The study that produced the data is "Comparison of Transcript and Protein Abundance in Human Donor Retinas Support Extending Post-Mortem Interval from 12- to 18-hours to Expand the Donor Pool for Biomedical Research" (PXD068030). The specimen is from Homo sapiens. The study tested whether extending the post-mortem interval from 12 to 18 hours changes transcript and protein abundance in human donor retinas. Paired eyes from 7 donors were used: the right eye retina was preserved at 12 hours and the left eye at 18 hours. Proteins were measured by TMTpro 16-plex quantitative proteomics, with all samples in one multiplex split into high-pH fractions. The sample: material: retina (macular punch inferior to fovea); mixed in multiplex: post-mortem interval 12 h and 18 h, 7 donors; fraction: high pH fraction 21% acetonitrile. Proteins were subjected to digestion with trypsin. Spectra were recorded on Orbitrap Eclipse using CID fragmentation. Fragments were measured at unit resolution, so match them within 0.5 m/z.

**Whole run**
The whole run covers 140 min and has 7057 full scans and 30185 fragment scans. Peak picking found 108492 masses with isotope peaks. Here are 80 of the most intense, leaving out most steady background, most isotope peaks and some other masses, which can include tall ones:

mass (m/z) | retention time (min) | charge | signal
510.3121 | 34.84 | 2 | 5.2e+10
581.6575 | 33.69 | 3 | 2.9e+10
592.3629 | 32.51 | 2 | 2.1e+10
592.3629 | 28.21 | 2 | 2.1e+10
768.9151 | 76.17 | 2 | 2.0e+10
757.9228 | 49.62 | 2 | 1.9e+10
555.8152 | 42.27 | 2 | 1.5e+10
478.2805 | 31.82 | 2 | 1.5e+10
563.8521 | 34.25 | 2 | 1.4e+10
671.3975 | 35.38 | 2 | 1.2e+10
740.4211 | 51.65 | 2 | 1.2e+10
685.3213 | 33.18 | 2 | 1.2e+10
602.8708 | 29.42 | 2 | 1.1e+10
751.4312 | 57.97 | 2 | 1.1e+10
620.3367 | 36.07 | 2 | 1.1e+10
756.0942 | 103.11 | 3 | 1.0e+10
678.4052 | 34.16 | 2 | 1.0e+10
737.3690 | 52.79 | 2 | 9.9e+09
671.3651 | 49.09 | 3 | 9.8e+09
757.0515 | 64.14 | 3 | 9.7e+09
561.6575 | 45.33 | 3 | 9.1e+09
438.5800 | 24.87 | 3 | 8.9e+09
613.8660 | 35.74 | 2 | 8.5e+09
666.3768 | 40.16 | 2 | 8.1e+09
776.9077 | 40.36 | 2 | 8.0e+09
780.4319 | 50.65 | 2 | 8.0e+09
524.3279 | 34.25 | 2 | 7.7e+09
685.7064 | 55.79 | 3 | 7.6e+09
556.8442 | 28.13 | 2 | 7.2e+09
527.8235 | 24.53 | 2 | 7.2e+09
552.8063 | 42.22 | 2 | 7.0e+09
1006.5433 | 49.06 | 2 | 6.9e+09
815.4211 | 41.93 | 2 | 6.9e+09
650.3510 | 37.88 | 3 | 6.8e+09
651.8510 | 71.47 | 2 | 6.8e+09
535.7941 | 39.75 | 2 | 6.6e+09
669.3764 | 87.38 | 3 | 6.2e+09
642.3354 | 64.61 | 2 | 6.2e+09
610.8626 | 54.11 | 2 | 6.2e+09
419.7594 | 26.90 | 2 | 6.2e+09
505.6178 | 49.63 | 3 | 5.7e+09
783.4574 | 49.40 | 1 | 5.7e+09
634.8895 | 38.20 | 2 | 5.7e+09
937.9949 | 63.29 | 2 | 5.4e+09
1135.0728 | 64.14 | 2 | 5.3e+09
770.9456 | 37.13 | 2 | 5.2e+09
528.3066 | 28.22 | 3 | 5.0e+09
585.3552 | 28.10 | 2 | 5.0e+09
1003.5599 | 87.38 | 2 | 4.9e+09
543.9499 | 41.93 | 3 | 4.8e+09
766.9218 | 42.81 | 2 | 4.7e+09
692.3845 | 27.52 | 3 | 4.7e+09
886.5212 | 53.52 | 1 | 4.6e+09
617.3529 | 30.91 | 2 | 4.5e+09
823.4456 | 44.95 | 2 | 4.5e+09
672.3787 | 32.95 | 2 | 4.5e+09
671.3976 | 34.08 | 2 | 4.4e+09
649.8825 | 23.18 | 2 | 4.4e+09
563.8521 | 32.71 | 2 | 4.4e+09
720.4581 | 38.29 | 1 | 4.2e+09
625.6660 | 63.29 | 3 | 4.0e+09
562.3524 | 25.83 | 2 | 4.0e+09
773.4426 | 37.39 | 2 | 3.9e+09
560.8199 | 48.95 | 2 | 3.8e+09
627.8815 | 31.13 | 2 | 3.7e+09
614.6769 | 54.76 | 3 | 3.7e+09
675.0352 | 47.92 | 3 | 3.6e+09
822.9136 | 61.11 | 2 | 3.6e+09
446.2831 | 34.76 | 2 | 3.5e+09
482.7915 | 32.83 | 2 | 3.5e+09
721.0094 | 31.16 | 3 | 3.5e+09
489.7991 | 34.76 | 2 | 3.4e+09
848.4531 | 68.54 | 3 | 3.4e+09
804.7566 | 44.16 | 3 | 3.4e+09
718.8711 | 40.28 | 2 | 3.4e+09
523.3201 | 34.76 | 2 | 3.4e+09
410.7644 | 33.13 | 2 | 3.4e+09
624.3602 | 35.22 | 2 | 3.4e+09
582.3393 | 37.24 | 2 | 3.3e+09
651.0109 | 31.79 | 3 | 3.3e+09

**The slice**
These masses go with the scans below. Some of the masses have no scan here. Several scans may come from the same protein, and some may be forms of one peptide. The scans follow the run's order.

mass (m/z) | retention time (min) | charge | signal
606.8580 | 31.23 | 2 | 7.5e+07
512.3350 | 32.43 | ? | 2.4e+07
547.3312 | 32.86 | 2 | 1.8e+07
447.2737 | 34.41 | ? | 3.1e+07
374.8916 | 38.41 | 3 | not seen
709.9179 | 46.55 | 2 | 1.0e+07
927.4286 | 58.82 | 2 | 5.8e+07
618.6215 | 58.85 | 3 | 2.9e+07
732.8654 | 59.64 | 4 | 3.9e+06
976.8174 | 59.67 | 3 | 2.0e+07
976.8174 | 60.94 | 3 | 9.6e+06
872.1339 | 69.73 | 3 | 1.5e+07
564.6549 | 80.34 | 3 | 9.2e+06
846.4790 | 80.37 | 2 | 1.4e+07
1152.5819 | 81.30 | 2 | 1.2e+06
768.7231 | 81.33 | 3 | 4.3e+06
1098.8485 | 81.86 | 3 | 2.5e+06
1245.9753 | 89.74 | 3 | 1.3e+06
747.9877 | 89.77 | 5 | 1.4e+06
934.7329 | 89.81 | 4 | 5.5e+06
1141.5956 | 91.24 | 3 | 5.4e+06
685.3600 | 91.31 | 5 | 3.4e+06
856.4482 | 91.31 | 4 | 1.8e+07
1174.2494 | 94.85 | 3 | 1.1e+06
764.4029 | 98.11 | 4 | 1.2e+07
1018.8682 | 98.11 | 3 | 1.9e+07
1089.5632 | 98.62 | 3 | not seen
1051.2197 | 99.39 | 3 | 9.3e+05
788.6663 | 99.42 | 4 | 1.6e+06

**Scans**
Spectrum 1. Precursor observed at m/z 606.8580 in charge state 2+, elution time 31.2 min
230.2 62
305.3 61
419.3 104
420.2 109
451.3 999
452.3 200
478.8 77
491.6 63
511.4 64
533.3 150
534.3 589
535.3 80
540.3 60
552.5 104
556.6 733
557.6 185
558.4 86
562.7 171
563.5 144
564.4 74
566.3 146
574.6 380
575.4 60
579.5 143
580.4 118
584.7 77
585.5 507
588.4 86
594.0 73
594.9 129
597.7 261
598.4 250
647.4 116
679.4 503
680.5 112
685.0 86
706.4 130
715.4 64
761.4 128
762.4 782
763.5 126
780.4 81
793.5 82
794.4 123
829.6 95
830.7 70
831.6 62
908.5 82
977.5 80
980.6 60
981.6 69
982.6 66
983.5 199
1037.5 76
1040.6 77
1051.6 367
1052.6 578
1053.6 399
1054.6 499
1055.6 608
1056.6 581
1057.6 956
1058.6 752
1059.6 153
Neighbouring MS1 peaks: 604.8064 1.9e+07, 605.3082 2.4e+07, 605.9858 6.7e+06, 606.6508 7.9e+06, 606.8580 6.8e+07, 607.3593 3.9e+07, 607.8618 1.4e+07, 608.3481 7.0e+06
Matched peaks: 305.3 is y2-NH3, 534.3 is y4, 535.3 is y4+i, 566.3 is b2, 597.7 is prec-H2O²⁺, 647.4 is y5, 679.4 is b3, 680.5 is b3+i, 761.4 is y6 or b4-NH3
Proposed peptide: (+304.21)-M(+15.99)NLVIFR, probability 0.10; alternatively (+304.21)-M(+15.99)NLVLFR, probability 0.10
Mass alone cannot separate the I and L versions.
Source protein: Dynein axonemal heavy chain 7 (DNAH7, Q8WXX0) (or a close relative), if the peptide is right

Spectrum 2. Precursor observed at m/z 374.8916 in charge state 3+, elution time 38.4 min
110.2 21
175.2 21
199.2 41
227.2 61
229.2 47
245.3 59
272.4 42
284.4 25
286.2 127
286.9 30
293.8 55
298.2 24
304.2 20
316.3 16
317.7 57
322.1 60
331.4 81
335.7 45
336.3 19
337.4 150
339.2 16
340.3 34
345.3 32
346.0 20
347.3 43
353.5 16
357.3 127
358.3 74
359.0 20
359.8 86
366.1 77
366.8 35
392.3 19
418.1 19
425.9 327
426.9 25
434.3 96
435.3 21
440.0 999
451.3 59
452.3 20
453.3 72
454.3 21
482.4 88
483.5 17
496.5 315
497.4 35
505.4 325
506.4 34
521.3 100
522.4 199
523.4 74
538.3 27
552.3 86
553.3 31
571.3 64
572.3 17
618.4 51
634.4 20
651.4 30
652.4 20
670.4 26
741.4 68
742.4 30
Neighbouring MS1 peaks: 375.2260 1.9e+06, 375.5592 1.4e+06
Matched peaks: 110.2 is immonium H, 245.3 is y2, 286.2 is b2²⁺, 331.4 is b6³⁺, 345.3 is y6²⁺, 434.3 is b1, 435.3 is b1+i, 440.0 is b5²⁺, 453.3 is y4, 454.3 is y4+i, 496.5 is b6²⁺, 552.3 is y5, 571.3 is b2, 572.3 is b2+i, 670.4 is b3, 741.4 is b4, 742.4 is b4+i
Proposed peptide: (+304.21)-EHVAHLL, probability 0.99
Source protein: Alpha-1-acid glycoprotein 2 (ORM2, P19652)

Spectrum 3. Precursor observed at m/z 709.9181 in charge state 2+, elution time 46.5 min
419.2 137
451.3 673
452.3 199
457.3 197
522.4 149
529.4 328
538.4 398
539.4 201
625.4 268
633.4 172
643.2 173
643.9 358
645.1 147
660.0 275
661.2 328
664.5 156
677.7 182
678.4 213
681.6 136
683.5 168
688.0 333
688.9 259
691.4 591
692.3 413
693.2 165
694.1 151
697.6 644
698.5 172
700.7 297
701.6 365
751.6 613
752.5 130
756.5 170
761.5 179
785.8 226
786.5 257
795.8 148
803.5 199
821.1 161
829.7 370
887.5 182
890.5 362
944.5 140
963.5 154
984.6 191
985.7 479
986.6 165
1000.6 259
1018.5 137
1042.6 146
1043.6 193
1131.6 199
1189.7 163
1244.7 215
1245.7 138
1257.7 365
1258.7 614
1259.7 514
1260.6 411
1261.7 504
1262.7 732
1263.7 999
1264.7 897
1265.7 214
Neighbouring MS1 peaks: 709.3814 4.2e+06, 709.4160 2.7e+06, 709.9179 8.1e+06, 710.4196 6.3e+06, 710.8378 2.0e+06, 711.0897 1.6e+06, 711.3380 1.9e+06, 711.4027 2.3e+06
Matched peaks: 419.2 is b1, 529.4 is y4, 633.4 is b3, 761.5 is b4, 786.5 is y6, 887.5 is y7, 890.5 is b5, 1000.6 is y8, 1018.5 is b6, 1131.6 is b7, 1244.7 is b8, 1245.7 is b8+i
Proposed peptide: (+304.21)-NLTQEQLIR, probability 0.90
Source protein: Pre-mRNA cleavage complex 2 protein Pcf11 (PCF11, O94913)

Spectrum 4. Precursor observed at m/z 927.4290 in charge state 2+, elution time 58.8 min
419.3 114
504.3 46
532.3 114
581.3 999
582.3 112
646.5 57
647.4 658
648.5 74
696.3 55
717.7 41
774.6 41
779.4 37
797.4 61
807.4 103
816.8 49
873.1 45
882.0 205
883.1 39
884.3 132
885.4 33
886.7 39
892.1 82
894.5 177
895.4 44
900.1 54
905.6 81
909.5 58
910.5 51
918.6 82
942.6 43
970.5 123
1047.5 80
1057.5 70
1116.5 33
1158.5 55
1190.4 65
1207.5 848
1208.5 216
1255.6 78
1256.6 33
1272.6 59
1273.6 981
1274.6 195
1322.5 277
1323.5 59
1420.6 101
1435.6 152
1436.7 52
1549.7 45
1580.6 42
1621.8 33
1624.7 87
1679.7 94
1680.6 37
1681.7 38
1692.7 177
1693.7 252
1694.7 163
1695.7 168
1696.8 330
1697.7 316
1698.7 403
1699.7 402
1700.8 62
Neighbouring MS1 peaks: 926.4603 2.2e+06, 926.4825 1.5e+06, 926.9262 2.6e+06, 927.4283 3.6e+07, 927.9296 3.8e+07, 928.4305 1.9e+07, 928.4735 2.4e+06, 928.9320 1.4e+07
Matched peaks: 419.3 is b1, 504.3 is a2, 532.3 is b2, 581.3 is y4, 582.3 is y4+i, 647.4 is b3, 648.5 is b3+i, 696.3 is y5, 797.4 is y6, 807.4 is b4, 884.3 is y7, 885.4 is y7+i, 918.6 is prec-H2O²⁺, 942.6 is a5, 970.5 is b5, 1047.5 is y8, 1057.5 is b6, 1158.5 is b7, 1190.4 is y9-NH3, 1207.5 is y9, 1208.5 is y9+i, 1255.6 is b8-H2O, 1273.6 is b8, 1274.6 is b8+i, 1322.5 is y10, 1323.5 is y10+i, 1420.6 is b9, 1435.6 is y11, 1436.7 is y11+i, 1580.6 is b10, 1679.7 is b11, 1680.6 is b11+i
Proposed peptide: (+304.21)-NIDC(+57.02)YSTDFC(+57.02)VR, probability 0.99
Source protein: Membrane-bound acylglycerophosphatidylinositol O-acyltransferase MBOAT7 (MBOAT7, Q96N66)

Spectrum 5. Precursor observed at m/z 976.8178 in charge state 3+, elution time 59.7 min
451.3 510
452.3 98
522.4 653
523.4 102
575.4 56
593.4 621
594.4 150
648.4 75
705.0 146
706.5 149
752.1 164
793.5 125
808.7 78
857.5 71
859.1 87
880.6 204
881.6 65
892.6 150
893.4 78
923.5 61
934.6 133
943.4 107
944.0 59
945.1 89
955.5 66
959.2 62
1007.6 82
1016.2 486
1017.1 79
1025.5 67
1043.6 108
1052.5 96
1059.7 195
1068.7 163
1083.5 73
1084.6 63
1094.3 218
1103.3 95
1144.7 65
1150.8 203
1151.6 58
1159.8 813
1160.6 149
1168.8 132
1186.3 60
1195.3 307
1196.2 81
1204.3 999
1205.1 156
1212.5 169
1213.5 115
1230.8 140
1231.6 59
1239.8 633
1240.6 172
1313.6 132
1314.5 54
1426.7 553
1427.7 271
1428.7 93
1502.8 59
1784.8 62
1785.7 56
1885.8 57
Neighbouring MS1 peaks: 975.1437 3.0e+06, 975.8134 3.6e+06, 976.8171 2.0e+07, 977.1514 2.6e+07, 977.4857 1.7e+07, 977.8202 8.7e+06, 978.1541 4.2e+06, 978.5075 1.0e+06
Matched peaks: 451.3 is y1, 452.3 is y1+i, 522.4 is y2, 523.4 is y2+i, 575.4 is y3-H2O, 593.4 is y3, 594.4 is y3+i, 706.5 is y4, 752.1 is y12²⁺, 793.5 is y5, 808.7 is y13²⁺, 857.5 is b13²⁺, 859.1 is y14²⁺, 880.6 is y6, 881.6 is y6+i, 923.5 is y15²⁺, 934.6 is b15-H2O²⁺, 943.4 is b15²⁺, 955.5 is b6, 1016.2 is b16-H2O²⁺, 1043.6 is y7, 1059.7 is b17-H2O²⁺, 1068.7 is b17²⁺, 1083.5 is b7, 1084.6 is b7+i, 1103.3 is b18-H2O²⁺, 1144.7 is y8, 1159.8 is b19-H2O²⁺, 1168.8 is b19²⁺, 1195.3 is b20-H2O²⁺, 1204.3 is b20²⁺, 1212.5 is b8, 1213.5 is b8+i, 1230.8 is b21-H2O²⁺, 1239.8 is b21²⁺, 1313.6 is b9, 1314.5 is b9+i, 1426.7 is b10, 1427.7 is b10+i, 1502.8 is y12, 1784.8 is b14, 1785.7 is b14+i, 1885.8 is b15
Proposed peptide: (+304.21)-SYNDGNQETLN(+0.98)GDATYSSLAAK(+304.21), probability 0.90
Source protein: Isoform 11 of Sorbin and SH3 domain-containing protein 2 (SORBS2, O94875-11) (or a close relative)

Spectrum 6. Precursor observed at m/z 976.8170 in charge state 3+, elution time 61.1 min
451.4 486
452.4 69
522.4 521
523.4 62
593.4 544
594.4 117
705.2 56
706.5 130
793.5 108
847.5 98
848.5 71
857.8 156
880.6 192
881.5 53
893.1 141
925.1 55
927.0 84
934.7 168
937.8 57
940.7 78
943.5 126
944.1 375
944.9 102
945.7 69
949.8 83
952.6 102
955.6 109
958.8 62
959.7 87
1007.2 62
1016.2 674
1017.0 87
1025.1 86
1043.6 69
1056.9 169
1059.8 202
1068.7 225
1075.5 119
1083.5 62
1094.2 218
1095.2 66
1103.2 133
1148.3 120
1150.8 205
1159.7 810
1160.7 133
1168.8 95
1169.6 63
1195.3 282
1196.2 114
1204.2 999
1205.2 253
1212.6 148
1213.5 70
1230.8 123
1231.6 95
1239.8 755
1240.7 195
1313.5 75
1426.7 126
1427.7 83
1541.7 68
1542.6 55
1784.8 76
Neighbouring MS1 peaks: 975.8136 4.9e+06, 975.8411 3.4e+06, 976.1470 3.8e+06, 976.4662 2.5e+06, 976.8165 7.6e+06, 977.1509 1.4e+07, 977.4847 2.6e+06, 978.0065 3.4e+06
The same precursor as scan 5. Shared peaks include that scan's b21²⁺, y1, y2, y3, y4, y5, y6 and y7.
Matched peaks: 451.4 is y1, 452.4 is y1+i, 522.4 is y2, 523.4 is y2+i, 593.4 is y3, 594.4 is y3+i, 706.5 is y4, 793.5 is y5, 857.8 is b13²⁺, 880.6 is y6, 881.5 is y6+i, 893.1 is b14²⁺, 934.7 is b15-H2O²⁺, 943.5 is b15²⁺, 955.6 is b6, 1016.2 is b16-H2O²⁺, 1025.1 is b16²⁺, 1043.6 is y7, 1068.7 is b17²⁺, 1083.5 is b7, 1103.2 is b18-H2O²⁺, 1159.7 is b19-H2O²⁺, 1168.8 is b19²⁺, 1195.3 is b20-H2O²⁺, 1204.2 is b20²⁺, 1212.6 is b8, 1213.5 is b8+i, 1230.8 is b21-H2O²⁺, 1239.8 is b21²⁺, 1313.5 is b9, 1426.7 is b10, 1427.7 is b10+i, 1541.7 is b11, 1542.6 is b11+i, 1784.8 is b14
Proposed peptide: (+304.21)-SYNDGNQETLN(+0.98)GDATYSSLAAK(+304.21), probability 0.95
Source protein: Isoform 11 of Sorbin and SH3 domain-containing protein 2 (SORBS2, O94875-11) (or a close relative)

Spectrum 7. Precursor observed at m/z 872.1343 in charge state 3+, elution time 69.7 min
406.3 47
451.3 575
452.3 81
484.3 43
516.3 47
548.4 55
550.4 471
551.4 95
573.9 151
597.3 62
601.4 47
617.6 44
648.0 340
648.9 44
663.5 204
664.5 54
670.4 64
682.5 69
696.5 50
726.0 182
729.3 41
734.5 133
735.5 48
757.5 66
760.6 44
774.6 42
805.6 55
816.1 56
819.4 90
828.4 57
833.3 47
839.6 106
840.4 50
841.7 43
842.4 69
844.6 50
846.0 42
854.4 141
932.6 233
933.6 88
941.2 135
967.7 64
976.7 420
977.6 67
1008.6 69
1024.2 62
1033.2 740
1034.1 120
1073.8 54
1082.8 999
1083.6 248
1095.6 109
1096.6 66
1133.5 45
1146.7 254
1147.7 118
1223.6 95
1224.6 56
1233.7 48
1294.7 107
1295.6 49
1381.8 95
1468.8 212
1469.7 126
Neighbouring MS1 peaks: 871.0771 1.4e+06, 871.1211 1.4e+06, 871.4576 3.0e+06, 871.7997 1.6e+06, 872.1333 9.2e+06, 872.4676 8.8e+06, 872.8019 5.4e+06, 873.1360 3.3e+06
Matched peaks: 451.3 is y1, 452.3 is y1+i, 550.4 is y2, 551.4 is y2+i, 573.9 is y8²⁺, 617.6 is y9²⁺, 648.0 is b9²⁺, 663.5 is y3, 664.5 is y3+i, 682.5 is b10-H2O²⁺, 696.5 is y11²⁺, 726.0 is b11-H2O²⁺, 734.5 is y4, 735.5 is y4+i, 760.6 is y12²⁺, 774.6 is b12-H2O²⁺, 805.6 is y5, 819.4 is b5, 932.6 is b6, 933.6 is b6+i, 941.2 is b15²⁺, 976.7 is b16²⁺, 1033.2 is b17²⁺, 1082.8 is b18²⁺, 1095.6 is b7, 1096.6 is b7+i, 1146.7 is y8, 1147.7 is y8+i, 1223.6 is b8, 1224.6 is b8+i, 1233.7 is y9, 1294.7 is b9, 1295.6 is b9+i, 1381.8 is b10, 1468.8 is b11, 1469.7 is b11+i
Proposed peptide: (+304.21)-DGDNIIYQASSPDEAALVK(+304.21), probability 0.99
Source protein: Phospholipid-transporting ATPase IB (ATP8A2, Q9NTI2)

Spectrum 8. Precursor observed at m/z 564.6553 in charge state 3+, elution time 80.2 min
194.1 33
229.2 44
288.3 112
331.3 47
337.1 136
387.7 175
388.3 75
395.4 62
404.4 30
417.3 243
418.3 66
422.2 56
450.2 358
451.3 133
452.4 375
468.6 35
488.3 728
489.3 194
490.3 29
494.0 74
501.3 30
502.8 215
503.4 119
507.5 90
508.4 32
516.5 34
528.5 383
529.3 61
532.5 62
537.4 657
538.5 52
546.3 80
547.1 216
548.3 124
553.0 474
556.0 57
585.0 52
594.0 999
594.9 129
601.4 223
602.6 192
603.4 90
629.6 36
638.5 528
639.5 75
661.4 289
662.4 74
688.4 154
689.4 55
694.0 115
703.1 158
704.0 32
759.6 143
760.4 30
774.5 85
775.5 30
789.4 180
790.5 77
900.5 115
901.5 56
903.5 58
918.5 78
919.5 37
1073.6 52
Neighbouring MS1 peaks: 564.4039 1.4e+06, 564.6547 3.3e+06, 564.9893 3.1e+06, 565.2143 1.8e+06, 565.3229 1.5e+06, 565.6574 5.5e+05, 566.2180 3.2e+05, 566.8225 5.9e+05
Matched peaks: 288.3 is y2, 387.7 is b4²⁺, 395.4 is y7²⁺, 404.4 is b1, 417.3 is y3, 418.3 is y3+i, 452.4 is b5²⁺, 488.3 is y4, 489.3 is y4+i, 494.0 is b6-H2O²⁺, 502.8 is b6²⁺, 507.5 is y9-H2O²⁺, 516.5 is y9²⁺, 532.5 is b2, 537.4 is b7-H2O²⁺, 546.3 is b7²⁺, 594.0 is b8-H2O²⁺, 601.4 is y5, 638.5 is b9²⁺, 661.4 is b3, 662.4 is b3+i, 688.4 is y6, 689.4 is y6+i, 694.0 is b10-H2O²⁺, 703.1 is b10²⁺, 759.6 is b11²⁺, 774.5 is b4, 775.5 is b4+i, 789.4 is y7, 790.5 is y7+i, 900.5 is y8-H2O, 903.5 is b5, 918.5 is y8, 919.5 is y8+i, 1073.6 is b7-H2O
Proposed peptide: (+304.21)-VQELETSLAELR, probability 0.99
Source protein: Golgin subfamily A member 2 (GOLGA2, Q08379)

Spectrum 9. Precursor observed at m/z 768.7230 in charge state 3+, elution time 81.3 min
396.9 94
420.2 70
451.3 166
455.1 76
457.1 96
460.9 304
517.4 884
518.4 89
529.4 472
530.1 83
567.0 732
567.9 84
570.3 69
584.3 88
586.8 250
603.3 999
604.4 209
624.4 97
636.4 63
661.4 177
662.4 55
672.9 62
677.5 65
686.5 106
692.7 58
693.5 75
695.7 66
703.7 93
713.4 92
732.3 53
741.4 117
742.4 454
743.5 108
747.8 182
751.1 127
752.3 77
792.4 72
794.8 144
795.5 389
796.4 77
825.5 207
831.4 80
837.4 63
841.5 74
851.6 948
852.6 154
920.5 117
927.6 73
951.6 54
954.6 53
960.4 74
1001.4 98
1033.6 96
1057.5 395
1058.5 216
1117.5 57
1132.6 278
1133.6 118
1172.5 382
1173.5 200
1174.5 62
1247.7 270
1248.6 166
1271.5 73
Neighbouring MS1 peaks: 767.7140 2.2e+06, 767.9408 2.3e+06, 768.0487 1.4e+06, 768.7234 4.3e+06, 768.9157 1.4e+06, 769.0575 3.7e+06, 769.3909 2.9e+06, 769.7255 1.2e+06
Matched peaks: 396.9 is b4²⁺, 420.2 is b1, 460.9 is b5²⁺, 517.4 is b6²⁺, 529.4 is y9²⁺, 567.0 is b7²⁺, 586.8 is y10²⁺, 603.3 is y5, 604.4 is y5+i, 624.4 is b8²⁺, 636.4 is y11²⁺, 661.4 is b3, 662.4 is b3+i, 672.9 is b9²⁺, 792.4 is b4, 794.8 is b11²⁺, 831.4 is y7, 851.6 is b12²⁺, 920.5 is b5, 960.4 is y8, 1001.4 is b15²⁺, 1033.6 is b6, 1057.5 is y9, 1058.5 is y9+i, 1132.6 is b7, 1133.6 is b7+i, 1172.5 is y10, 1173.5 is y10+i, 1247.7 is b8, 1248.6 is b8+i, 1271.5 is y11
Proposed peptide: (+304.21)-DLQMQLVDPEDIPAMER, probability 0.99
Source protein: Myomegalin (PDE4DIP, Q5VU43)

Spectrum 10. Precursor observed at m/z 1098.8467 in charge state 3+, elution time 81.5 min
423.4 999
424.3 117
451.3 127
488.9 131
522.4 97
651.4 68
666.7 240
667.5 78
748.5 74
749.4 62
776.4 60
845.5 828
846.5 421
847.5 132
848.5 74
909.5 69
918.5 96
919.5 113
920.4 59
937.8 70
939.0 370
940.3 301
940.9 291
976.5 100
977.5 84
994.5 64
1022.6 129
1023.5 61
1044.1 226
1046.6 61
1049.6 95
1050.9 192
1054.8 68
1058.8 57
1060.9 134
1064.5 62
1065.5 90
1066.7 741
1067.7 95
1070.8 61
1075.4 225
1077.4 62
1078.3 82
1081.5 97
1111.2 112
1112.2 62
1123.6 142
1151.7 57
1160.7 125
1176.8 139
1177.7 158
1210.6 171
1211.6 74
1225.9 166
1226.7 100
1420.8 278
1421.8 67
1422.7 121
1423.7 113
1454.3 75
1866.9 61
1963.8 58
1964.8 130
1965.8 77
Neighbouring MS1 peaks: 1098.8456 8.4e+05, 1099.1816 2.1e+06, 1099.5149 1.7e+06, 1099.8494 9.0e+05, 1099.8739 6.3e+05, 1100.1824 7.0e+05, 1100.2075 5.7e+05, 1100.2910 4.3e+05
Matched peaks: nothing assigned
Proposed peptide: unidentified

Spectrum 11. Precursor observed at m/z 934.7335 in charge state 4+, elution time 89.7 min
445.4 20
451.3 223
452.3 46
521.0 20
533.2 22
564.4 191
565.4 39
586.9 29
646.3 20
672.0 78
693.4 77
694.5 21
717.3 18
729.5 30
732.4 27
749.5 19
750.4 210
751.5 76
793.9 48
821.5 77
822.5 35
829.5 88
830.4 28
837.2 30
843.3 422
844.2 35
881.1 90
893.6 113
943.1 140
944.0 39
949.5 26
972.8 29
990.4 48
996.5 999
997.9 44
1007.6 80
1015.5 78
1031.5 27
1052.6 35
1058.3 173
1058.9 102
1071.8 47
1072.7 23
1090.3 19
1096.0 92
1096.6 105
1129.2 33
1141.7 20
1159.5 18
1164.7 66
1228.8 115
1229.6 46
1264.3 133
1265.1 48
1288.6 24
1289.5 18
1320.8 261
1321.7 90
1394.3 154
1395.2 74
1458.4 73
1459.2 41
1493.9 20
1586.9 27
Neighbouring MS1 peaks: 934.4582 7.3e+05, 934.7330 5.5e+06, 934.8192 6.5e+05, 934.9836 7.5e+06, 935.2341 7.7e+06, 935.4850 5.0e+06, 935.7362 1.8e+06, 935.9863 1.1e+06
Matched peaks: 451.3 is y1, 452.3 is y1+i, 564.4 is y2, 565.4 is y2+i, 586.9 is b8²⁺, 672.0 is b10²⁺, 693.4 is y3, 694.5 is y3+i, 729.5 is b11²⁺, 732.4 is y4-H2O, 750.4 is y4, 751.5 is y4+i, 793.9 is b12²⁺, 821.5 is y5, 822.5 is y5+i, 829.5 is b13²⁺, 843.3 is b21³⁺, 893.6 is b14²⁺, 943.1 is b15²⁺, 949.5 is y6, 996.5 is b25³⁺, 1007.6 is b16²⁺, 1096.6 is y7, 1129.2 is b18²⁺, 1164.7 is b19²⁺, 1228.8 is b20²⁺, 1229.6 is b9, 1264.3 is b21²⁺, 1320.8 is b22²⁺, 1394.3 is b23²⁺, 1458.4 is b24²⁺
Proposed peptide: (+304.21)-QANRDPDAGIDEAQVEQDAQALFQAGELK(+304.21), probability 0.99
Source protein: Annexin A5 (ANXA5, P08758)

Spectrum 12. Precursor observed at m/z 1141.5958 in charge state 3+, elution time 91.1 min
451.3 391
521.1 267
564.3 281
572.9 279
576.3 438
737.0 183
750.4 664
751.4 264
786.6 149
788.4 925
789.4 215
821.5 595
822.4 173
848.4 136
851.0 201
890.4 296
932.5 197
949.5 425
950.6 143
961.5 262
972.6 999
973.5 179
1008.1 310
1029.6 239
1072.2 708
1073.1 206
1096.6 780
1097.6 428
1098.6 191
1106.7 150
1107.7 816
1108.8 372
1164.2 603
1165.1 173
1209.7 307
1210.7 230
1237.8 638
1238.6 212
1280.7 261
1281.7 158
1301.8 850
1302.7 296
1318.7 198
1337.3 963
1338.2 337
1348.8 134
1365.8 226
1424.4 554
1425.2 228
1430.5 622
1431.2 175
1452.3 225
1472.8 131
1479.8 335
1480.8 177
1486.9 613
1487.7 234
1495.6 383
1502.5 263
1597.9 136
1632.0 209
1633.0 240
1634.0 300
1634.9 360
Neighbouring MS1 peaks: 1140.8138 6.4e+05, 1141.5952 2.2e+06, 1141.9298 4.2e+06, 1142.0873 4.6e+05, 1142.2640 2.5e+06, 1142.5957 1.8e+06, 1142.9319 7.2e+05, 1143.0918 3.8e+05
Relative to scan 11, this peptide measures about 313.14 Da lighter. Shared peaks include that scan's y1, y2, y4, y5, y6 and y7. Shifted by that mass, divided by the ion's charge: scan 11's b11²⁺ to 572.9 (b8²⁺ here), b14²⁺ to 737.0 (b11²⁺ here), b15²⁺ to 786.6 (b12²⁺ here), b16²⁺ to 851.0 (b13²⁺ here), b18²⁺ to 972.6 (b15²⁺ here).
Matched peaks: 451.3 is y1, 564.3 is y2, 572.9 is b8²⁺, 576.3 is b2, 737.0 is b11²⁺, 750.4 is y4, 751.4 is y4+i, 786.6 is b12²⁺, 788.4 is b4, 789.4 is b4+i, 821.5 is y5, 822.4 is y5+i, 851.0 is b13²⁺, 932.5 is y6-NH3, 949.5 is y6, 950.6 is y6+i, 972.6 is b15²⁺, 1008.1 is b16²⁺, 1029.6 is b7, 1072.2 is b17²⁺, 1096.6 is y7, 1097.6 is y7+i, 1107.7 is b18²⁺, 1164.2 is b19²⁺, 1209.7 is y8, 1210.7 is y8+i, 1237.8 is b20²⁺, 1280.7 is y9, 1281.7 is y9+i, 1301.8 is b21²⁺, 1337.3 is b22²⁺, 1365.8 is b23²⁺, 1424.4 is y24²⁺, 1430.5 is b24²⁺, 1472.8 is b11 or y25-H2O²⁺, 1479.8 is y11, 1480.8 is y11+i, 1486.9 is b25²⁺
Proposed peptide: (+304.21)-RDPDAGIDEAQVEQDAQALFQAGELK(+304.21), probability 0.99
Source protein: Annexin A5 (ANXA5, P08758)

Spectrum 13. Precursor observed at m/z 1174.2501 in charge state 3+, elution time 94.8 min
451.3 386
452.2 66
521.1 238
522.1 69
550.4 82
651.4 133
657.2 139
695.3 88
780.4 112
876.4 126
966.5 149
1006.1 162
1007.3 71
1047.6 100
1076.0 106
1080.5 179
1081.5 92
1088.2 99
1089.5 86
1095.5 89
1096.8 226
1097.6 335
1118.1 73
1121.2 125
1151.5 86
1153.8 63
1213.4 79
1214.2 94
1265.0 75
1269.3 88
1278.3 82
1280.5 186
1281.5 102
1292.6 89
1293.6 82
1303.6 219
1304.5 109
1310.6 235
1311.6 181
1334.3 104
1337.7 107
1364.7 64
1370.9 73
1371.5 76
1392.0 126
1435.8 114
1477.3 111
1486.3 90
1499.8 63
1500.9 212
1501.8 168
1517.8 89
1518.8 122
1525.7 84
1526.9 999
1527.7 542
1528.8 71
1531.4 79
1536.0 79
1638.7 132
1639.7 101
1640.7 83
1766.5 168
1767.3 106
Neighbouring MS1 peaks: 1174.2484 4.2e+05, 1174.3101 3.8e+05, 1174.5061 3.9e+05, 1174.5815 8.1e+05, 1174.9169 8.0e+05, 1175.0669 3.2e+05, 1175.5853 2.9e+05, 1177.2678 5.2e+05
Matched peaks: 451.3 is y1, 452.2 is y1+i, 550.4 is y2, 651.4 is y3, 780.4 is y4, 876.4 is b5, 966.5 is y5, 1006.1 is b16²⁺, 1047.6 is b17-H2O²⁺, 1080.5 is b7, 1081.5 is b7+i, 1095.5 is y6, 1121.2 is y17²⁺, 1151.5 is b8, 1213.4 is b20²⁺, 1278.3 is b21²⁺, 1280.5 is b9, 1281.5 is b9+i, 1292.6 is y8-H2O, 1310.6 is y8, 1311.6 is y8+i, 1337.7 is b10, 1371.5 is b22²⁺, 1435.8 is b23²⁺, 1477.3 is b24-H2O²⁺, 1486.3 is b24²⁺, 1525.7 is b12, 1526.9 is b25-H2O²⁺, 1536.0 is b25²⁺, 1638.7 is b13
Proposed peptide: (+304.21)-VDDLEGFAEGGMIDQETVNTEWETVK(+304.21), probability 0.99
Source protein: SR-related and CTD-associated factor 8 (SCAF8, Q9UPN6)

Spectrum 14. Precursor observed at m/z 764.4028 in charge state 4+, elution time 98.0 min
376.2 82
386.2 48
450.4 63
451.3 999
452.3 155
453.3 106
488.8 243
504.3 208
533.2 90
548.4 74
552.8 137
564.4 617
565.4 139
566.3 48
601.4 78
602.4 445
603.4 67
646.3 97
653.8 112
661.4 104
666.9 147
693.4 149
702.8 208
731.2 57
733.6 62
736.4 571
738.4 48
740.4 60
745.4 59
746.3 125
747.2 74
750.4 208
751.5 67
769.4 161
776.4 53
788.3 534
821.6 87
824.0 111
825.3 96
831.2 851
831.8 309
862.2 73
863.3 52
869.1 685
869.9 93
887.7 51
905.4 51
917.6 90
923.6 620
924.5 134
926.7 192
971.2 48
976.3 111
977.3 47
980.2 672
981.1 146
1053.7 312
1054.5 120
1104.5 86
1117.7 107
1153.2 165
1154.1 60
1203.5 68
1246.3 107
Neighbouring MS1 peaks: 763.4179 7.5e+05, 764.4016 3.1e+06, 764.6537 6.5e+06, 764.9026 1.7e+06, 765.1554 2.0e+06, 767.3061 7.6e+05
Compared with scan 12, the neutral mass is about 368.18 Da lighter. Shared peaks include scan 12's y1, y2, y4 and y5. Shifted by that mass, divided by the ion's charge: that scan's b7 to 661.4 (b4 here), b12²⁺ to 602.4 (b9²⁺ here), b13²⁺ to 666.9 (b10²⁺ here), b15²⁺ to 788.3 (b12²⁺ here), b16²⁺ to 824.0 (b13²⁺ here).
Matched peaks: 451.3 is y1, 452.3 is y1+i, 548.4 is b3, 564.4 is y2, 565.4 is y2+i, 602.4 is b9²⁺, 661.4 is b4, 666.9 is b10²⁺, 693.4 is y3, 733.6 is y4-NH3, 740.4 is y11²⁺, 750.4 is y4, 751.5 is y4+i, 776.4 is b5, 788.3 is b12²⁺, 821.6 is y5, 824.0 is b13²⁺, 862.2 is y13²⁺, 905.4 is b6, 917.6 is y14-H2O²⁺, 923.6 is b15²⁺, 926.7 is y14²⁺, 971.2 is b16-H2O²⁺, 976.3 is b7 or y15²⁺, 980.2 is b16²⁺, 1053.7 is b17²⁺, 1104.5 is b8, 1117.7 is b18²⁺, 1153.2 is b19²⁺, 1203.5 is b9, 1246.3 is b21²⁺
Proposed peptide: (+304.21)-DAGIDEAQVEQDAQALFQAGELK(+304.21), probability 0.99
Source protein: Annexin A5 (ANXA5, P08758)

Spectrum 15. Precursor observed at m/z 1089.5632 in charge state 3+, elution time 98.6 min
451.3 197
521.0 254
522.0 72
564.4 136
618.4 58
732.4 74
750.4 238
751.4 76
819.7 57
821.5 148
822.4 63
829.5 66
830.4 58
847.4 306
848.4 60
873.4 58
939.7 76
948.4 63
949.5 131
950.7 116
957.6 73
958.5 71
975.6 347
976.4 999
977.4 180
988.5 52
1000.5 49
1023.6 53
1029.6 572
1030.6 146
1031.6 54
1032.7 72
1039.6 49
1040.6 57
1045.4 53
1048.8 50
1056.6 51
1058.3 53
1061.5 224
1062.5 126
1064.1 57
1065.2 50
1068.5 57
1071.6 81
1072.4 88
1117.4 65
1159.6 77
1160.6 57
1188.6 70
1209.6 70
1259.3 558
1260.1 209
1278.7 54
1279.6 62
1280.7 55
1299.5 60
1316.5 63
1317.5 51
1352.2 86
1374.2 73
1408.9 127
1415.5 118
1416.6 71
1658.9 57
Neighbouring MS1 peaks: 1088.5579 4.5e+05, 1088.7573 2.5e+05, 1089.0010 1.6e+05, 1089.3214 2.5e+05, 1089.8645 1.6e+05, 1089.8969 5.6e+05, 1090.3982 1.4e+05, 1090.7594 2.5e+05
Relative to scan 12, this peptide measures about 156.10 Da lighter. Shared peaks include that scan's y1, y2, y4, y5, y6 and y8. Shifted by that mass, divided by the ion's charge: that scan's b7 to 873.4 (b6 here), b18²⁺ to 1029.6 (b17²⁺ here), b20²⁺ to 1159.6 (b19²⁺ here), b22²⁺ to 1259.3 (b21²⁺ here), b24²⁺ to 1352.2 (b23²⁺ here).
Matched peaks: 451.3 is y1, 564.4 is y2, 750.4 is y4, 751.4 is y4+i, 821.5 is y5, 822.4 is y5+i, 873.4 is b6, 949.5 is y6, 976.4 is y15²⁺, 988.5 is b7, 1029.6 is b17²⁺, 1117.4 is b8, 1159.6 is b19²⁺, 1188.6 is b9, 1209.6 is y8, 1259.3 is b21²⁺, 1278.7 is b22-H2O²⁺, 1299.5 is b10-NH3, 1316.5 is b10, 1317.5 is b10+i, 1352.2 is b23²⁺, 1408.9 is y10 or b24²⁺, 1415.5 is b11 or y24-H2O²⁺
Proposed peptide: (+304.21)-DPDAGIDEAQVEQDAQALFQAGELK(+304.21), probability 0.98
Source protein: Annexin A5 (ANXA5, P08758)

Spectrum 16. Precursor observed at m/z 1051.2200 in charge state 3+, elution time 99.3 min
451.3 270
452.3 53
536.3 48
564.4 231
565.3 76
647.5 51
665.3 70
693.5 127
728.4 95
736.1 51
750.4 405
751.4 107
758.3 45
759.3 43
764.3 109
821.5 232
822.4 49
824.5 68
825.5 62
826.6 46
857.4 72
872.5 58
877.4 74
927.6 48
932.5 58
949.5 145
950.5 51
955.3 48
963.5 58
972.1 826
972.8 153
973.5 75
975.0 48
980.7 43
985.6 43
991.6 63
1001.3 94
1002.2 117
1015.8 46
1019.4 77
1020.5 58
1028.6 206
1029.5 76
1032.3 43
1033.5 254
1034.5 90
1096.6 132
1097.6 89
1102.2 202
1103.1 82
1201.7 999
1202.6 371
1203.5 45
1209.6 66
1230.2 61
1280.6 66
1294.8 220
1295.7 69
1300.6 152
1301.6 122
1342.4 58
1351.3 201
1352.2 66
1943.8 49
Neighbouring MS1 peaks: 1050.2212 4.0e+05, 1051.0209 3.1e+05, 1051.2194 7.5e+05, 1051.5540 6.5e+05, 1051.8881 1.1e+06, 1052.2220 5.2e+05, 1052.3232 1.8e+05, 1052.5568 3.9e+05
Relative to scan 14, the neutral mass is about 97.06 Da heavier. Recurring here: that scan's y1, y2, y3, y4 and y5. Shifted by that mass, divided by the ion's charge: scan 14's b4 to 758.3 (b5 here), b9 to 1300.6 (b10 here), b13²⁺ to 872.5 (b14²⁺ here), b15²⁺ to 972.1 (b16²⁺ here), b16²⁺ to 1028.6 (b17²⁺ here).
Matched peaks: 451.3 is y1, 452.3 is y1+i, 564.4 is y2, 565.3 is y2+i, 693.5 is y3, 750.4 is y4, 751.4 is y4+i, 758.3 is b5, 821.5 is y5, 822.4 is y5+i, 872.5 is b14²⁺, 927.6 is b15-H2O²⁺, 932.5 is y6-NH3, 949.5 is y6, 950.5 is y6+i, 972.1 is b16²⁺, 1019.4 is b17-H2O²⁺, 1028.6 is b17²⁺, 1096.6 is y7, 1097.6 is y7+i, 1102.2 is b18²⁺, 1201.7 is b20²⁺, 1209.6 is y8, 1230.2 is b21²⁺, 1280.6 is y9, 1294.8 is b22²⁺, 1300.6 is b10, 1301.6 is b10+i, 1351.3 is b23²⁺
Proposed peptide: (+304.21)-PDAGIDEAQVEQDAQALFQAGELK(+304.21), probability 0.99
Source protein: Annexin A5 (ANXA5, P08758)

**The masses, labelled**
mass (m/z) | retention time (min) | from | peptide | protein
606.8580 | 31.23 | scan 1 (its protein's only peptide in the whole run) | (+304.21)-M(+15.99)NLVIFR (only a guess) | DNAH7 (or a close relative), if the peptide is right (rests on one peptide)
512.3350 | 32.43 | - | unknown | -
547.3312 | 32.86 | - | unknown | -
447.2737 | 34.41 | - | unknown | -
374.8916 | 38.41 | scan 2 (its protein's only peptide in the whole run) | (+304.21)-EHVAHLL | ORM2 (rests on one peptide)
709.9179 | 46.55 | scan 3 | (+304.21)-NLTQEQLIR | PCF11
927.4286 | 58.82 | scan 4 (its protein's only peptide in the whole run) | (+304.21)-NIDC(+57.02)YSTDFC(+57.02)VR | MBOAT7 (rests on one peptide)
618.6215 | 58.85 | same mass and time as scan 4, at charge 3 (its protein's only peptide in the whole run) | (+304.21)-NIDC(+57.02)YSTDFC(+57.02)VR | MBOAT7 (rests on one peptide)
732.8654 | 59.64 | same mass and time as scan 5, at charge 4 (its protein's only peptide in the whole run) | (+304.21)-SYNDGNQETLN(+0.98)GDATYSSLAAK(+304.21) | SORBS2 (or a close relative) (rests on one peptide)
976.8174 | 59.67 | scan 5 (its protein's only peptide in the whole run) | (+304.21)-SYNDGNQETLN(+0.98)GDATYSSLAAK(+304.21) | SORBS2 (or a close relative) (rests on one peptide)
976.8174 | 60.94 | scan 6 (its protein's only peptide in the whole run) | (+304.21)-SYNDGNQETLN(+0.98)GDATYSSLAAK(+304.21) | SORBS2 (or a close relative) (rests on one peptide)
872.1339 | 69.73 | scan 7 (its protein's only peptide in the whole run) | (+304.21)-DGDNIIYQASSPDEAALVK(+304.21) | ATP8A2 (rests on one peptide)
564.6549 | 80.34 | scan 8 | (+304.21)-VQELETSLAELR | GOLGA2
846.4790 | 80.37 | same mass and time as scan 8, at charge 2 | (+304.21)-VQELETSLAELR | GOLGA2
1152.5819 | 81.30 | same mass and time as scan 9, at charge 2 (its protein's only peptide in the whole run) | (+304.21)-DLQMQLVDPEDIPAMER | PDE4DIP (rests on one peptide)
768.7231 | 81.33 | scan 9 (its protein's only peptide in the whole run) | (+304.21)-DLQMQLVDPEDIPAMER | PDE4DIP (rests on one peptide)
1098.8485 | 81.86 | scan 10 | unknown | -
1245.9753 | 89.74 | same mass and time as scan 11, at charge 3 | (+304.21)-QANRDPDAGIDEAQVEQDAQALFQAGELK(+304.21) | ANXA5
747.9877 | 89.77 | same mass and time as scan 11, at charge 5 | (+304.21)-QANRDPDAGIDEAQVEQDAQALFQAGELK(+304.21) | ANXA5
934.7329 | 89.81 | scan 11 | (+304.21)-QANRDPDAGIDEAQVEQDAQALFQAGELK(+304.21) | ANXA5
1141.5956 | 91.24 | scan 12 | (+304.21)-RDPDAGIDEAQVEQDAQALFQAGELK(+304.21) | ANXA5
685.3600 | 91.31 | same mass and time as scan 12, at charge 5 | (+304.21)-RDPDAGIDEAQVEQDAQALFQAGELK(+304.21) | ANXA5
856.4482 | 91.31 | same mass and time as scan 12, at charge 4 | (+304.21)-RDPDAGIDEAQVEQDAQALFQAGELK(+304.21) | ANXA5
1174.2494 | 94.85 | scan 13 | (+304.21)-VDDLEGFAEGGMIDQETVNTEWETVK(+304.21) | SCAF8
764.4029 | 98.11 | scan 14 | (+304.21)-DAGIDEAQVEQDAQALFQAGELK(+304.21) | ANXA5
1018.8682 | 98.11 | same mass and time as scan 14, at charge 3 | (+304.21)-DAGIDEAQVEQDAQALFQAGELK(+304.21) | ANXA5
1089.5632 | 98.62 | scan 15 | (+304.21)-DPDAGIDEAQVEQDAQALFQAGELK(+304.21) | ANXA5
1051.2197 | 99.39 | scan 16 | (+304.21)-PDAGIDEAQVEQDAQALFQAGELK(+304.21) | ANXA5
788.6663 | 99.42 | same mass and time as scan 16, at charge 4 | (+304.21)-PDAGIDEAQVEQDAQALFQAGELK(+304.21) | ANXA5

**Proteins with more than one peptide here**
- Scans 11, 12, 14, 15 and 16: 5 peptides of Annexin A5 (ANXA5, P08758). These scans cover residues 158-186 of its 320 residues.